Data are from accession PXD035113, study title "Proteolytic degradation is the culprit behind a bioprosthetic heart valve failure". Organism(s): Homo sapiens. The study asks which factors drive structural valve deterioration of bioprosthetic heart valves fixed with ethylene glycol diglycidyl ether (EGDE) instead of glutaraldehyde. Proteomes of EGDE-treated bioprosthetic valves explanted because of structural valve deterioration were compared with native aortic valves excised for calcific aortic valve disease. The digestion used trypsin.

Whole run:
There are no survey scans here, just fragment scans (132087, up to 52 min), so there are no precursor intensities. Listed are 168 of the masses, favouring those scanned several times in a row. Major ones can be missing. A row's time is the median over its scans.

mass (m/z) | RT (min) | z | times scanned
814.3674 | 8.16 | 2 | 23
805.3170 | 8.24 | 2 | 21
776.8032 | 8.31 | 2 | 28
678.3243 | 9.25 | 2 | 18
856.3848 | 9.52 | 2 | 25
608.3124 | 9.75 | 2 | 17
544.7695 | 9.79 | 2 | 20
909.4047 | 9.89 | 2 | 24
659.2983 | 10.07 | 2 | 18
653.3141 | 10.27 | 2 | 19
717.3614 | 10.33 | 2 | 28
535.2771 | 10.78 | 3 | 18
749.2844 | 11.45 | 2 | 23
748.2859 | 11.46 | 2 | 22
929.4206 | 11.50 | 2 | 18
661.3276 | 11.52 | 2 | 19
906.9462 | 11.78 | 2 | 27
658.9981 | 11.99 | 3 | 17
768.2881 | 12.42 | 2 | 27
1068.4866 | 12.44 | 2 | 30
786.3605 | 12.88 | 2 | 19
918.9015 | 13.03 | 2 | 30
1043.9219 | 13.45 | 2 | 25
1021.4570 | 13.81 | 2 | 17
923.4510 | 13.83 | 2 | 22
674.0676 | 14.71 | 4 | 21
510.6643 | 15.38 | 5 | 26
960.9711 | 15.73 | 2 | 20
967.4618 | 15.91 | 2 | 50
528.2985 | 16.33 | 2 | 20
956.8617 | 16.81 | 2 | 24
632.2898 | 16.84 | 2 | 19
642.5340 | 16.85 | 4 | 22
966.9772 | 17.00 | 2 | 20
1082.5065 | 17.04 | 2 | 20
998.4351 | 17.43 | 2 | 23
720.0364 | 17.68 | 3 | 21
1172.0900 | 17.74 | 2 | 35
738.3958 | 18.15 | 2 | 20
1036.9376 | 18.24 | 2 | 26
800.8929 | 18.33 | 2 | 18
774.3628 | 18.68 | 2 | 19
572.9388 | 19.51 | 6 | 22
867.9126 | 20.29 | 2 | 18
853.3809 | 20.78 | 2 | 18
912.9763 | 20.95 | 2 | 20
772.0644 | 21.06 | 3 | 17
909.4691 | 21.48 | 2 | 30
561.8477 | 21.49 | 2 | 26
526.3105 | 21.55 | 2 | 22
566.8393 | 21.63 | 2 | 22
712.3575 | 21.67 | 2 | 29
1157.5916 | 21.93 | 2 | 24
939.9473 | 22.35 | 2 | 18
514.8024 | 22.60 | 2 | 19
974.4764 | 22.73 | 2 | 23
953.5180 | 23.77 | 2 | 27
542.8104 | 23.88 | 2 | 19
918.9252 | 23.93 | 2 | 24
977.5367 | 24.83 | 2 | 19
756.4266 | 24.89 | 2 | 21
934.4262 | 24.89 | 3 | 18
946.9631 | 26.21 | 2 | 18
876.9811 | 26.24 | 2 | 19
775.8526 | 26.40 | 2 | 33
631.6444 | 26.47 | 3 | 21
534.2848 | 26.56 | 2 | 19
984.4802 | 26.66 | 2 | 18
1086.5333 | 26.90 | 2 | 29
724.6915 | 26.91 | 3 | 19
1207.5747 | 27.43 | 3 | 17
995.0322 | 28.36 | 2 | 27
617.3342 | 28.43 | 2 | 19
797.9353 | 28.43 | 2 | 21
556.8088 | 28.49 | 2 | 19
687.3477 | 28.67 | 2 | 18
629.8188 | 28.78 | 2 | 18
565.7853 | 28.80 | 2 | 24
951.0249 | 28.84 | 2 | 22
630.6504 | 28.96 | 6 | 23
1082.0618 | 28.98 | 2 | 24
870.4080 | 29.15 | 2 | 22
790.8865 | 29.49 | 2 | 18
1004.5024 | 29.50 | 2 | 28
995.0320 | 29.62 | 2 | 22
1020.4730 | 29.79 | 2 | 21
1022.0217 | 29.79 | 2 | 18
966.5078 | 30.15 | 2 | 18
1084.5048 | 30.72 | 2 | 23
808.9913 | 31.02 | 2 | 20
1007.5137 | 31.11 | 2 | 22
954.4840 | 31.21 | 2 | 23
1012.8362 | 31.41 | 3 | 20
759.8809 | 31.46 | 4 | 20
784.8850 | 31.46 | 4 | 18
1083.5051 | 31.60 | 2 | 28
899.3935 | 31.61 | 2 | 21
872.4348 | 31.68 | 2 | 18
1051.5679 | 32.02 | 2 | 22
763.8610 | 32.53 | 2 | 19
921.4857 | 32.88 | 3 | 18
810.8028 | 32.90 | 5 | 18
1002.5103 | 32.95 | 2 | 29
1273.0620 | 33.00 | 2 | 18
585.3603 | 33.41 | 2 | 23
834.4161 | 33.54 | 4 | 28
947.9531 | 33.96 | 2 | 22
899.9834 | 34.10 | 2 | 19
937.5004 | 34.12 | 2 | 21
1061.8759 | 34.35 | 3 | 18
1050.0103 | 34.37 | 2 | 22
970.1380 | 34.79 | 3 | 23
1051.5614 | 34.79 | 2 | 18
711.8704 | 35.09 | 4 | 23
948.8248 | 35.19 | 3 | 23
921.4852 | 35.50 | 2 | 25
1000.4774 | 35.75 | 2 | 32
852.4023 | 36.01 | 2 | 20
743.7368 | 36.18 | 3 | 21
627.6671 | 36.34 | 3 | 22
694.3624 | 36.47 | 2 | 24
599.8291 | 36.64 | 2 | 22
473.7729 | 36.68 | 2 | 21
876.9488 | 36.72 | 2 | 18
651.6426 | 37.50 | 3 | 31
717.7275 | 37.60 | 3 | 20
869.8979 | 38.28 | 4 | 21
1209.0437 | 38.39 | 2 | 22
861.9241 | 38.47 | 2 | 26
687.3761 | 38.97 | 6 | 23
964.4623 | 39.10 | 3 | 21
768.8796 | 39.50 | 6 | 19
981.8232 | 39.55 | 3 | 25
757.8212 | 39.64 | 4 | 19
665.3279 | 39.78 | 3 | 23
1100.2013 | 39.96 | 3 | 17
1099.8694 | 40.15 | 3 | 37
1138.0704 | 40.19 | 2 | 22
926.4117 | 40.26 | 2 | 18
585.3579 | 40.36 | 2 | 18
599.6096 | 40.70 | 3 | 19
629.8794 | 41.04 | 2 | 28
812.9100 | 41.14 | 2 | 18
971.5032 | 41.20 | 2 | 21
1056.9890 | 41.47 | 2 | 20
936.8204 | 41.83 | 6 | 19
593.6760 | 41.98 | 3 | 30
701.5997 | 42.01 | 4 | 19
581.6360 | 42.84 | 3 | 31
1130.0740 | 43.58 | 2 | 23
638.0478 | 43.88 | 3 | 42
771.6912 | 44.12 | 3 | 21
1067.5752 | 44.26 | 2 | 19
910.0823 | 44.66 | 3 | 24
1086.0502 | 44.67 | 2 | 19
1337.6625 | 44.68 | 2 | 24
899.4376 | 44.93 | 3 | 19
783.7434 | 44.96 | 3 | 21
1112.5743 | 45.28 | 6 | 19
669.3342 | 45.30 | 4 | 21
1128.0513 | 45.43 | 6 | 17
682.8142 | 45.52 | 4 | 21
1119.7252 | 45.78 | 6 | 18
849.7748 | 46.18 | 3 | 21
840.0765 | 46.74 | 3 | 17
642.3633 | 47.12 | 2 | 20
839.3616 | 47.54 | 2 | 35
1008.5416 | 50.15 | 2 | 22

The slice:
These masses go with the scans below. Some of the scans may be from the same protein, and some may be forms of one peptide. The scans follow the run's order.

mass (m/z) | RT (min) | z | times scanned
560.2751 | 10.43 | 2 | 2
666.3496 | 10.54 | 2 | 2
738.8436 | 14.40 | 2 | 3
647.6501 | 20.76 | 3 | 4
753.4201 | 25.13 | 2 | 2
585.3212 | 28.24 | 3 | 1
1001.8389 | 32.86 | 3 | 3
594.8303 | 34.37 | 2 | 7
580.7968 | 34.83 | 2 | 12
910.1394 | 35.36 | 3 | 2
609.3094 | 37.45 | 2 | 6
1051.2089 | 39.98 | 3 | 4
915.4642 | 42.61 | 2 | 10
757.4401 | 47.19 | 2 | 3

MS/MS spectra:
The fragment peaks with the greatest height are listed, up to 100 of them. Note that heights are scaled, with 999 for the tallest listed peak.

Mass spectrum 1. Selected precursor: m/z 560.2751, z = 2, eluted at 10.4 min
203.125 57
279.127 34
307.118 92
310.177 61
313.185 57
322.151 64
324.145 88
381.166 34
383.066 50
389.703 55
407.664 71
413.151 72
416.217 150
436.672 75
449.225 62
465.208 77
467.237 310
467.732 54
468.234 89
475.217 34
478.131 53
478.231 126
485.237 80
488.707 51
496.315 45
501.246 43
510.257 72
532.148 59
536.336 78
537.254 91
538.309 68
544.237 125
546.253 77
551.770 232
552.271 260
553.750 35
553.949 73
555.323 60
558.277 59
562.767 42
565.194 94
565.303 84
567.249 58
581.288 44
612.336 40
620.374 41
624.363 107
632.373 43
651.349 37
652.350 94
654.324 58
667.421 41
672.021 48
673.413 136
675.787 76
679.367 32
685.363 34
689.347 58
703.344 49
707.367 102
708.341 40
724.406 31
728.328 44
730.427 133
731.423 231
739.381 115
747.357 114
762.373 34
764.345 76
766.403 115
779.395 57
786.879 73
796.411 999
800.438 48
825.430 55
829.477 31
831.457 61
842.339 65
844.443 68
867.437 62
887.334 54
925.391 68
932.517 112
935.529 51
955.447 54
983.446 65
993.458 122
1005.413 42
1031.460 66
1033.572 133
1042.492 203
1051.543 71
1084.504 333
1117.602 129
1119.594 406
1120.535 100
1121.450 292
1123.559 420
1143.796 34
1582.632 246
Proposed sequence: WHGSSPHGVR 55%
Protein: Collagen alpha-1(XV) chain (COL15A1, P39059), if the peptide is right
What each peak is: 324.145 -> b2, 381.166 -> b3, 389.703 -> y8-H2O++, 467.237 -> y9++, 551.770 -> prec-NH3++, 552.271 -> prec-NH3++ isotope, 652.350 -> y6, 739.381 -> y7, 796.411 -> y8

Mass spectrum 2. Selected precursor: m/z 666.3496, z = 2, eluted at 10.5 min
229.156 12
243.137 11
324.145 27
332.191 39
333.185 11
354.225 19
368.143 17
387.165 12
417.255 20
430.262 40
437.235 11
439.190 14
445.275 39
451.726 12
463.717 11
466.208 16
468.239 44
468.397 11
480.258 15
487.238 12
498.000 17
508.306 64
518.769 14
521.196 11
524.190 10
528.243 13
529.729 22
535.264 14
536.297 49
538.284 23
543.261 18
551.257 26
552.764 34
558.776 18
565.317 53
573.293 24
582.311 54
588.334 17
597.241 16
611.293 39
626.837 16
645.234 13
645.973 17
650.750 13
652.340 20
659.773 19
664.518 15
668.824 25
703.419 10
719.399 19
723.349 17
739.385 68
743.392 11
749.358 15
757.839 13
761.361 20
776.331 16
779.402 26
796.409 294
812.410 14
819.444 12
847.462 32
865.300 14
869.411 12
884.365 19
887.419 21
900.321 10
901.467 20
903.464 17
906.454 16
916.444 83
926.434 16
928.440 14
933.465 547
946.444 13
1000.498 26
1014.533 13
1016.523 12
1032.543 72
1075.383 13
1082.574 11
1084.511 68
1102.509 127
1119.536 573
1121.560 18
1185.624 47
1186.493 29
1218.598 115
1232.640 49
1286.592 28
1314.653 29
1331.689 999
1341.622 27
Proposed sequence: VIWHGSSPHGVR 99%
Protein: Collagen alpha-1(XV) chain (COL15A1, P39059)
What each peak is: 508.306 -> a4, 536.297 -> b4, 565.317 -> y5, 652.340 -> y6, 739.385 -> y7, 749.358 -> b7-H2O, 796.409 -> y8, 916.444 -> y9-NH3, 933.465 -> y9, 1102.509 -> y10-NH3, 1119.536 -> y10, 1232.640 -> y11, 1331.689 -> prec

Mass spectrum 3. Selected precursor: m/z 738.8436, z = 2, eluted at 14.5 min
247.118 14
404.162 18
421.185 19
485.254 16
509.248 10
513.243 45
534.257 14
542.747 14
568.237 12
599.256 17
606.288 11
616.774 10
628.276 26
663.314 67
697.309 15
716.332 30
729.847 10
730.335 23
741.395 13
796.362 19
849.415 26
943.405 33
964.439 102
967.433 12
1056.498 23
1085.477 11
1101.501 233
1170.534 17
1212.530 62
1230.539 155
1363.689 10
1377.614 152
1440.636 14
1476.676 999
Proposed sequence: VFEHDSVELNC[Carbamidomethyl]K 99%
Protein: S-formylglutathione hydrolase (ESD, P10768)
What each peak is: 404.162 -> y3-NH3, 421.185 -> y3, 513.243 -> b4, 542.747 -> y9-NH3++, 628.276 -> b5, 663.314 -> y5, 729.847 -> prec-H2O++, 730.335 -> prec-NH3++, 796.362 -> b7-H2O, 849.415 -> y7, 943.405 -> b8, 964.439 -> y8, 1056.498 -> b9, 1101.501 -> y9, 1170.534 -> b10, 1212.530 -> y10-H2O, 1230.539 -> y10, 1377.614 -> y11, 1476.676 -> prec

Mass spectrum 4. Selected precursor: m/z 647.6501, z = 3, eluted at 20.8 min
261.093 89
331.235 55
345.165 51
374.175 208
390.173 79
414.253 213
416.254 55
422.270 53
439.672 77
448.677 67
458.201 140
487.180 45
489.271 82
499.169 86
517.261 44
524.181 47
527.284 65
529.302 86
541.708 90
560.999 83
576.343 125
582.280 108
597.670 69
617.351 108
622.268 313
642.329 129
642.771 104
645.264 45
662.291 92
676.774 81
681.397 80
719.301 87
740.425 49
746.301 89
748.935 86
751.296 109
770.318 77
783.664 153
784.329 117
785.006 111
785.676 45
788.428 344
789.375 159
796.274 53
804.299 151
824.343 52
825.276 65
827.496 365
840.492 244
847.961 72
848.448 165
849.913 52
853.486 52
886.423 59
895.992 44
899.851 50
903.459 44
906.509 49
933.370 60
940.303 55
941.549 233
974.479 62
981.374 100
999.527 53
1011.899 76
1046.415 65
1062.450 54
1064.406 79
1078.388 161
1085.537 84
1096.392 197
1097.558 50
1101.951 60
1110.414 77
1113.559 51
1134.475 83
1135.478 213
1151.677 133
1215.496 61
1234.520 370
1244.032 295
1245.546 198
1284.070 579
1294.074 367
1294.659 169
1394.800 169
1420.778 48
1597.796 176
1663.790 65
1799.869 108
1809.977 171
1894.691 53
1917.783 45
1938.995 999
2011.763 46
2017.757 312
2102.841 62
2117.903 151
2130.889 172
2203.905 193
Proposed sequence: no peptide assigned
A peptide near this m/z would explain some peaks: MEIATKDPLNPIKQDVK, charge 3, m/z 647.36; its peaks: 374.175 -> b3, 827.496 -> y7, 1113.559 -> b10, 1151.677 -> y10, 1394.800 -> y12

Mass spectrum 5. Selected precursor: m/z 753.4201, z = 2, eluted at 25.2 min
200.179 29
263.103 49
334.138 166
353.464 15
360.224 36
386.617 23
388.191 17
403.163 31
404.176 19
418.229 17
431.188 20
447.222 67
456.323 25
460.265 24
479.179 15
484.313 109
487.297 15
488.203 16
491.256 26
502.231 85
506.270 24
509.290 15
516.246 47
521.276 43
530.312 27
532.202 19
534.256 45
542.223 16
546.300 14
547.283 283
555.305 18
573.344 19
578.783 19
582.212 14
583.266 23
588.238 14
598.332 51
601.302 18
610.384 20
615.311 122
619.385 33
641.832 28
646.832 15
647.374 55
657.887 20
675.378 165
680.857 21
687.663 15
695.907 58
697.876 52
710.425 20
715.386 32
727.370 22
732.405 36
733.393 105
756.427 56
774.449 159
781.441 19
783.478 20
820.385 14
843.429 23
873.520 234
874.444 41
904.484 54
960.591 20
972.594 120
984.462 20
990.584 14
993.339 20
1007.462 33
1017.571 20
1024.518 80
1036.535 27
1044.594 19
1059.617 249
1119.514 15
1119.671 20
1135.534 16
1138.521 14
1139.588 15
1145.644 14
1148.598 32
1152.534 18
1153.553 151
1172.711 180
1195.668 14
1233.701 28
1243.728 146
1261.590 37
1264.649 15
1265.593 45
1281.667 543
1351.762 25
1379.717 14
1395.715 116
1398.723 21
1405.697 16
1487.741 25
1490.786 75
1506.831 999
Proposed sequence: DFAISVVVKPSSTR 99%
Protein: Collagen alpha-1(XV) chain (COL15A1, P39059)
What each peak is: 263.103 -> b2, 334.138 -> b3, 447.222 -> b4, 516.246 -> b5-H2O, 530.312 -> y10++, 534.256 -> b5, 547.283 -> y5, 615.311 -> b6-H2O, 675.378 -> y6, 695.907 -> y13++, 774.449 -> y7, 873.520 -> y8, 972.594 -> y9, 1059.617 -> y10, 1172.711 -> y11, 1243.728 -> y12

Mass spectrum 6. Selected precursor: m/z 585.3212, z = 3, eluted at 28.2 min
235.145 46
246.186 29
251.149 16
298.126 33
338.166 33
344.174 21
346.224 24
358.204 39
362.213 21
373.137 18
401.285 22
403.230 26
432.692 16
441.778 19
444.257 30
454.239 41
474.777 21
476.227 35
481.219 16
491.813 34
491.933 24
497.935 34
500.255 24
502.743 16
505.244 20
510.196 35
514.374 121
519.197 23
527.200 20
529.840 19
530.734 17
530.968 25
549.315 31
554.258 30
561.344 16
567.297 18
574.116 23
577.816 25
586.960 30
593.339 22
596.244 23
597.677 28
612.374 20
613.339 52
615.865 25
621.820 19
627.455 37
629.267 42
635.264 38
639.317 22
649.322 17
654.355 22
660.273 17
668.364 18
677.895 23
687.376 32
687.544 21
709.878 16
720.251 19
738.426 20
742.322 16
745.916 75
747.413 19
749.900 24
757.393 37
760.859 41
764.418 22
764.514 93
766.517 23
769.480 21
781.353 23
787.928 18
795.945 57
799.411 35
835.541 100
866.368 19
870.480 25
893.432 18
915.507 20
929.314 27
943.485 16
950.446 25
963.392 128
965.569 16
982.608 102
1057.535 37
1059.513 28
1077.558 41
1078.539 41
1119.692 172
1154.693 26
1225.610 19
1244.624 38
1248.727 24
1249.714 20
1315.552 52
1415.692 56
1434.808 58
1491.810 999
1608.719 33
Proposed sequence: YVGGQEHFAHLLILR at M+1 80%; YVGGQ[Deamidated]EHFAHLLILR 5%
Protein: Alpha-1-acid glycoprotein 1 (ORM1, P02763)
What each peak is (best match): 235.145 -> a2, 401.285 -> y3, 491.813 -> y8++, 505.244 -> b5, 514.374 -> y4, 615.865 -> y10-H2O++, 627.455 -> y5, 745.916 -> y13++, 764.514 -> y6, 835.541 -> y7, 982.608 -> y8, 1119.692 -> y9, 1248.727 -> y10

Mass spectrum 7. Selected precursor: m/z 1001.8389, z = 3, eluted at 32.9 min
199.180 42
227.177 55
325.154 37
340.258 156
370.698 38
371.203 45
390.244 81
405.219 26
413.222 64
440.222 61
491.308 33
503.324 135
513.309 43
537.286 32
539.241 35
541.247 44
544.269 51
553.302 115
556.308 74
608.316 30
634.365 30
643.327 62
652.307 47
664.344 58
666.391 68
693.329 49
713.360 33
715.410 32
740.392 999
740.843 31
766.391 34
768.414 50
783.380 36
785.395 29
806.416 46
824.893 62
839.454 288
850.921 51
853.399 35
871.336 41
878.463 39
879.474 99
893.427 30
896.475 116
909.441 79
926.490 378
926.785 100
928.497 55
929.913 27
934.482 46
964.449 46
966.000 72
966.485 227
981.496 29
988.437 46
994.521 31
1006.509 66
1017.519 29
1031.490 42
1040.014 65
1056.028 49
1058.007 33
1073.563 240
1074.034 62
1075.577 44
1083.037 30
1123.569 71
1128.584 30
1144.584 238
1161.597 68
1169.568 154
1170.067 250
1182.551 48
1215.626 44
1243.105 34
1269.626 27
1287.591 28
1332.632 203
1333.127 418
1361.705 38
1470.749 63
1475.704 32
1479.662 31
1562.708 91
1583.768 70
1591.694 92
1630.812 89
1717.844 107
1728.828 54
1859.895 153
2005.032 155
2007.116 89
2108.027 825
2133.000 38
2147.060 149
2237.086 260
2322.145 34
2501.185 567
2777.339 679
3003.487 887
Proposed sequence: IILYYTEPGSHVSQEAAAFSVPVMTHR 99%
Protein: Collagen alpha-1(XV) chain (COL15A1, P39059)
What each peak is: 199.180 -> a2, 227.177 -> b2, 340.258 -> b3, 370.698 -> y6++, 413.222 -> y3, 440.222 -> int LYY, 503.324 -> b4, 537.286 -> y9++, 544.269 -> y4, 553.302 -> int ILYY, 608.316 -> y11++, 643.327 -> y5, 666.391 -> b5, 740.392 -> y6, 839.454 -> y7, 850.921 -> b15-NH3++, 878.463 -> b7-H2O, 896.475 -> b7, 926.490 -> y8, 966.000 -> b18++, 1073.563 -> y9, 1074.034 -> b20-H2O++, 1083.037 -> b20++, 1123.569 -> b21-H2O++, 1144.584 -> y10, 1169.568 -> y22++, 1170.067 -> y22++ isotope, 1215.626 -> y11, 1269.626 -> y12-NH3, 1332.632 -> y24++, 1333.127 -> y24++ isotope, 1630.812 -> y15, 1717.844 -> b15, 1859.895 -> b17, 2108.027 -> y20, 2147.060 -> b20-H2O, 2237.086 -> y21, 2501.185 -> y23, 2777.339 -> y25
Probable second peptide in the scan: GSLVQASEANLQAAQDFVR, charge 2, m/z 1002.51; its peaks: 556.308 -> b6, 664.344 -> y5, 806.416 -> y7, 934.482 -> y8, 1161.597 -> y10, 1583.768 -> b16

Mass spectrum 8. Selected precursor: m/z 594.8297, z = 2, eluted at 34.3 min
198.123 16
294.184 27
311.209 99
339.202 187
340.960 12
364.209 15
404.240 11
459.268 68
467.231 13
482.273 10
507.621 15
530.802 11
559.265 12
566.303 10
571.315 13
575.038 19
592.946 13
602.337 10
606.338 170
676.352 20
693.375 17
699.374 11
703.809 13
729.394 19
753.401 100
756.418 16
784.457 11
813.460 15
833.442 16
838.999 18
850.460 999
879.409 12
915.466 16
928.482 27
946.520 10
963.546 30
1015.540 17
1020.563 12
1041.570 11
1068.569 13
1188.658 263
Proposed sequence: no confident match

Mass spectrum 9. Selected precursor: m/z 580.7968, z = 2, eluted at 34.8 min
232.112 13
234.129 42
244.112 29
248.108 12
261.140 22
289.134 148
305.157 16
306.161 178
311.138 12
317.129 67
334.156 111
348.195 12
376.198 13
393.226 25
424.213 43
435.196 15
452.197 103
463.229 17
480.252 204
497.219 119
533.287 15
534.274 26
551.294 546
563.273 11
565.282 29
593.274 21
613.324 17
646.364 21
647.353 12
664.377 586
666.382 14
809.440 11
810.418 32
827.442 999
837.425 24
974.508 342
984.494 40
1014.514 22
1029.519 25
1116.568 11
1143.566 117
Proposed sequence: WFYIASAFR 99%
Protein: Alpha-1-acid glycoprotein 1 (ORM1, P02763) (or a close relative)
What each peak is: 305.157 -> y2-NH3, 306.161 -> a2, 311.138 -> int FY, 334.156 -> b2, 348.195 -> int YIA, 376.198 -> y3-NH3, 393.226 -> y3, 463.229 -> y4-NH3, 480.252 -> y4, 497.219 -> b3, 533.287 -> y5-H2O, 534.274 -> y5-NH3, 551.294 -> y5, 646.364 -> y6-H2O, 647.353 -> y6-NH3, 664.377 -> y6, 809.440 -> y7-H2O, 810.418 -> y7-NH3, 827.442 -> y7, 974.508 -> y8

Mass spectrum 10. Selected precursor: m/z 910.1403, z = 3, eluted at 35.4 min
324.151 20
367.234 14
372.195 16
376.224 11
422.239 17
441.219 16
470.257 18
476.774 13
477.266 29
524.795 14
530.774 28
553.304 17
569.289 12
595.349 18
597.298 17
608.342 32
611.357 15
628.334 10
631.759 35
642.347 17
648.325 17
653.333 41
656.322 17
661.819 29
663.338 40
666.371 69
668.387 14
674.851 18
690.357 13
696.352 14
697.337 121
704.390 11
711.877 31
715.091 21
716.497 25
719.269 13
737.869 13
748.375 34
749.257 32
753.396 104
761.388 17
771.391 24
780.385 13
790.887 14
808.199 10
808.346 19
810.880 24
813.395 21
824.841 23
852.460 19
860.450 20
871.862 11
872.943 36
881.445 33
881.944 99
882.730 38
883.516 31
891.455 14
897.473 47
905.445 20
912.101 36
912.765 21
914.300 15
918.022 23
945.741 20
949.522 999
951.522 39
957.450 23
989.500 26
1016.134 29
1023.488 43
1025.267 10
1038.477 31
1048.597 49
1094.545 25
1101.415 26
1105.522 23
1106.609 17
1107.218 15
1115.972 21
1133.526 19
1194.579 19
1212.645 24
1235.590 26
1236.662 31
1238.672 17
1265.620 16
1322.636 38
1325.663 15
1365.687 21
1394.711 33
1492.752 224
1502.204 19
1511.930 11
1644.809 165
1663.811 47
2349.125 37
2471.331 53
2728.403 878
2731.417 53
Proposed sequence: GAEIVADTFRDFAVSTVPVSGPSHLR 99%
Protein: Putative hydrolase DDAH2 (DDAH2, O95865)
What each peak is: 470.257 -> b5, 524.795 -> y10++, 530.774 -> b10++, 656.322 -> b7, 661.819 -> b12++, 666.371 -> y6, 697.337 -> b13++, 737.869 -> b14-H2O++, 753.396 -> y7, 852.460 -> y8, 881.445 -> b17-H2O++, 881.944 -> b17-NH3++, 949.522 -> y9, 1048.597 -> y10, 1094.545 -> y20++, 1236.662 -> y12, 1322.636 -> b12, 1492.752 -> b14, 1663.811 -> b16-NH3, 2471.331 -> y23, 2728.403 -> prec

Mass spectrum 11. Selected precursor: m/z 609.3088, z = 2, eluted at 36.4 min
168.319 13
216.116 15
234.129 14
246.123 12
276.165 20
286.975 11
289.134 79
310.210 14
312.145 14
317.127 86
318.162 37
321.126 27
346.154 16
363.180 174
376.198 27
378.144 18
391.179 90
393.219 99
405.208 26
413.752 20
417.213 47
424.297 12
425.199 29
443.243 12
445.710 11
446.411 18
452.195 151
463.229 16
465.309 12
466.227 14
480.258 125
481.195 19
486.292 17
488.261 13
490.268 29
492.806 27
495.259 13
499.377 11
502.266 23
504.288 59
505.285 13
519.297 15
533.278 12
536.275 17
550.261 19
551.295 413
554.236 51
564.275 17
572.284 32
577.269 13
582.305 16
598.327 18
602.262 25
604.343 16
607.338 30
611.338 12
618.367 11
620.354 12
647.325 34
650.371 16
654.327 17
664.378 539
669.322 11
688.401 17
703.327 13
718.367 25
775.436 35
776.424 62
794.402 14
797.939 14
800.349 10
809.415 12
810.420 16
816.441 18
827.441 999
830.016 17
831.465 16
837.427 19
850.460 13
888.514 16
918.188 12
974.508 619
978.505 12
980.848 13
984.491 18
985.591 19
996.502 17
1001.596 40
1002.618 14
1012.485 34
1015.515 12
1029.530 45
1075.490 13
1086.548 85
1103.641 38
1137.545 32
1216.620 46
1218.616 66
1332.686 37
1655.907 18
Against scan 9, the neutral mass is about 57.02 Da heavier. Recurring here: scan 9's y3, y4, y5, y6, y7 and y8. Shifted by that mass: scan 9's b2 to 391.179, b3 to 554.236.
Proposed sequence: [Carbamidomethyl]-WFYIASAFR 90%
Protein: Alpha-1-acid glycoprotein 1 (ORM1, P02763) (or a close relative)
What each peak is: 216.116 -> a1, 363.180 -> a2, 376.198 -> y3-NH3, 391.179 -> b2, 393.219 -> y3, 463.229 -> y4-NH3, 480.258 -> y4, 495.259 -> int FYIA, 533.278 -> y5-H2O, 551.295 -> y5, 554.236 -> b3, 664.378 -> y6, 810.420 -> y7-NH3, 827.441 -> y7, 974.508 -> y8

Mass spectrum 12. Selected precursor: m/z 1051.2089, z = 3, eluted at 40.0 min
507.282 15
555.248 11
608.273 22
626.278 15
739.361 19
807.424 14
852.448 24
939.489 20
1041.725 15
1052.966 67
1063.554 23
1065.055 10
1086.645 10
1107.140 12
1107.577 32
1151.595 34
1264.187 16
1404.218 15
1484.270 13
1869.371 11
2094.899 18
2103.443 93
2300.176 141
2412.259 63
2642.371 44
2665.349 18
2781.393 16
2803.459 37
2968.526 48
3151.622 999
Proposed sequence: ALYYDLISSPDIHGTYKELLDTVTAPQK 60%
Protein: Pigment epithelium-derived factor (SERPINF1, P36955), if the peptide is right
What each peak is: 608.273 -> b5-H2O, 626.278 -> b5, 739.361 -> b6, 852.448 -> b7, 939.489 -> b8, 1063.554 -> y19++, 1484.270 -> y26++, 2300.176 -> y21, 3151.622 -> prec

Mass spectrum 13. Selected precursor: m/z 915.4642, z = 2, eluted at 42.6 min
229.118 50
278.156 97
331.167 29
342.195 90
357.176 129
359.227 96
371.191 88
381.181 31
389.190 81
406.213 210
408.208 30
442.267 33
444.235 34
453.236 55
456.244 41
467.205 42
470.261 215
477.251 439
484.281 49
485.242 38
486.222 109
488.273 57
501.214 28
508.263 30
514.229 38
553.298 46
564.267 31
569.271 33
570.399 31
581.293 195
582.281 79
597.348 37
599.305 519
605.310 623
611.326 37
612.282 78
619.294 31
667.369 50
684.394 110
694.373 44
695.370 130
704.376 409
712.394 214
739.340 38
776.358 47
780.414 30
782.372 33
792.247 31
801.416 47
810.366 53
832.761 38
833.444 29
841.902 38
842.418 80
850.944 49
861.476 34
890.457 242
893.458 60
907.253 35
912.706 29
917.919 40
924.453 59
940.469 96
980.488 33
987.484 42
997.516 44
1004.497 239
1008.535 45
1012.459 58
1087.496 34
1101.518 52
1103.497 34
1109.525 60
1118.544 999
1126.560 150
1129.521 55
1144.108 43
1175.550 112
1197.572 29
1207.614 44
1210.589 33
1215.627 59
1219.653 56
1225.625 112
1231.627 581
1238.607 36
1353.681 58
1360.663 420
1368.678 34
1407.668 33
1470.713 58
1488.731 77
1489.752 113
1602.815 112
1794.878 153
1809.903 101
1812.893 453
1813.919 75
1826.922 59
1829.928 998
Proposed sequence: LDLQEINNWVQAQMK 99%
Protein: Pigment epithelium-derived factor (SERPINF1, P36955)
What each peak is: 229.118 -> b2, 278.156 -> y2, 357.176 -> int DLQ, 371.191 -> int LQE, 389.190 -> y3-NH3, 406.213 -> y3, 442.267 -> a4, 453.236 -> b4-NH3, 470.261 -> b4, 477.251 -> y4, 484.281 -> int LQEI, 486.222 -> int DLQE, 581.293 -> b5-H2O, 582.281 -> b5-NH3, 599.305 -> b5, 605.310 -> y5, 684.394 -> a6, 694.373 -> b6-H2O, 695.370 -> b6-NH3, 704.376 -> y6, 712.394 -> b6, 801.416 -> y13++, 890.457 -> y7, 940.469 -> b8, 987.484 -> y8-NH3, 1004.497 -> y8, 1101.518 -> y9-NH3, 1109.525 -> b9-NH3, 1118.544 -> y9, 1126.560 -> b9, 1207.614 -> b10-H2O, 1225.625 -> b10, 1231.627 -> y10, 1353.681 -> b11, 1360.663 -> y11, 1470.713 -> y12-H2O, 1488.731 -> y12, 1829.928 -> prec

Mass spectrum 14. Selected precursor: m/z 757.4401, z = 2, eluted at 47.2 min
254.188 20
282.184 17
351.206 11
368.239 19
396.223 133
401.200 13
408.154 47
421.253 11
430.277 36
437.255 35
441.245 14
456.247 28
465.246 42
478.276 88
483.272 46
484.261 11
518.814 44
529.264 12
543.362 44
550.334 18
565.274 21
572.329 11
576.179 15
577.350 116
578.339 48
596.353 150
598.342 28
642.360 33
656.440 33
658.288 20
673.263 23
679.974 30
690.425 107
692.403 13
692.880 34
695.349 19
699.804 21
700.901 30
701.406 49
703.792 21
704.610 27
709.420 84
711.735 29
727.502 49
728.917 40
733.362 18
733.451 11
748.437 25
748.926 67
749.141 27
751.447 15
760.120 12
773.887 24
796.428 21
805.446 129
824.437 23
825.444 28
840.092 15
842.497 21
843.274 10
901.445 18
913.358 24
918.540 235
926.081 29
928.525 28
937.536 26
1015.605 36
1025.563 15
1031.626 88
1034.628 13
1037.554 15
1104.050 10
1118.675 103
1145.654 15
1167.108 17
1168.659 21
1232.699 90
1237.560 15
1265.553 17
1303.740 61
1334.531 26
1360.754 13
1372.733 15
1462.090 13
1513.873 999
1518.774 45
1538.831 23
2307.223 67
Proposed sequence: VSIPLQADFIGVVR 65%
Protein: Integrin alpha-V (ITGAV, P06756), if the peptide is right
What each peak is: 282.184 -> b3-H2O, 430.277 -> y4, 543.362 -> y5, 690.425 -> y6, 692.403 -> b7-NH3, 709.420 -> b7, 748.437 -> prec-H2O++, 748.926 -> prec-NH3++, 805.446 -> y7, 824.437 -> b8, 1513.873 -> prec

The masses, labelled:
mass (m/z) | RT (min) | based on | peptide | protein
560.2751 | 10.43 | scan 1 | WHGSSPHGVR (uncertain) | COL15A1, if the peptide is right
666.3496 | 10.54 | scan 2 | VIWHGSSPHGVR | COL15A1
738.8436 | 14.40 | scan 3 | VFEHDSVELNC[Carbamidomethyl]K | ESD
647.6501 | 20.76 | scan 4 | unknown | -
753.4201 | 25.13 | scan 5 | DFAISVVVKPSSTR | COL15A1
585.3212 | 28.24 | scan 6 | YVGGQEHFAHLLILR at M+1 (uncertain) | ORM1
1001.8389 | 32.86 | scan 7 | IILYYTEPGSHVSQEAAAFSVPVMTHR | COL15A1
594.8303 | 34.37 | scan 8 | unknown | -
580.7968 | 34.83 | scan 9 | WFYIASAFR | ORM1 (or a close relative)
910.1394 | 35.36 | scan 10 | GAEIVADTFRDFAVSTVPVSGPSHLR | DDAH2
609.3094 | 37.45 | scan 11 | [Carbamidomethyl]-WFYIASAFR | ORM1 (or a close relative)
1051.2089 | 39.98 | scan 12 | ALYYDLISSPDIHGTYKELLDTVTAPQK (uncertain) | SERPINF1, if the peptide is right
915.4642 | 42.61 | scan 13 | LDLQEINNWVQAQMK | SERPINF1
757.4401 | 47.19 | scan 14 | VSIPLQADFIGVVR (uncertain) | ITGAV, if the peptide is right

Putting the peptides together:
- Scans 2, 5 and 7: 3 peptides of Collagen alpha-1(XV) chain (COL15A1, P39059). These scans cover residues 90-103, 134-160 and 1322-1333 of its 1388 residues. Scan 1 may belong here too.
- Scans 6, 9 and 11: 2 peptides of Alpha-1-acid glycoprotein 1 (ORM1, P02763). These scans cover residues 43-51 and 109-123 of its 201 residues. 1 of the peptides could also come from a close relative.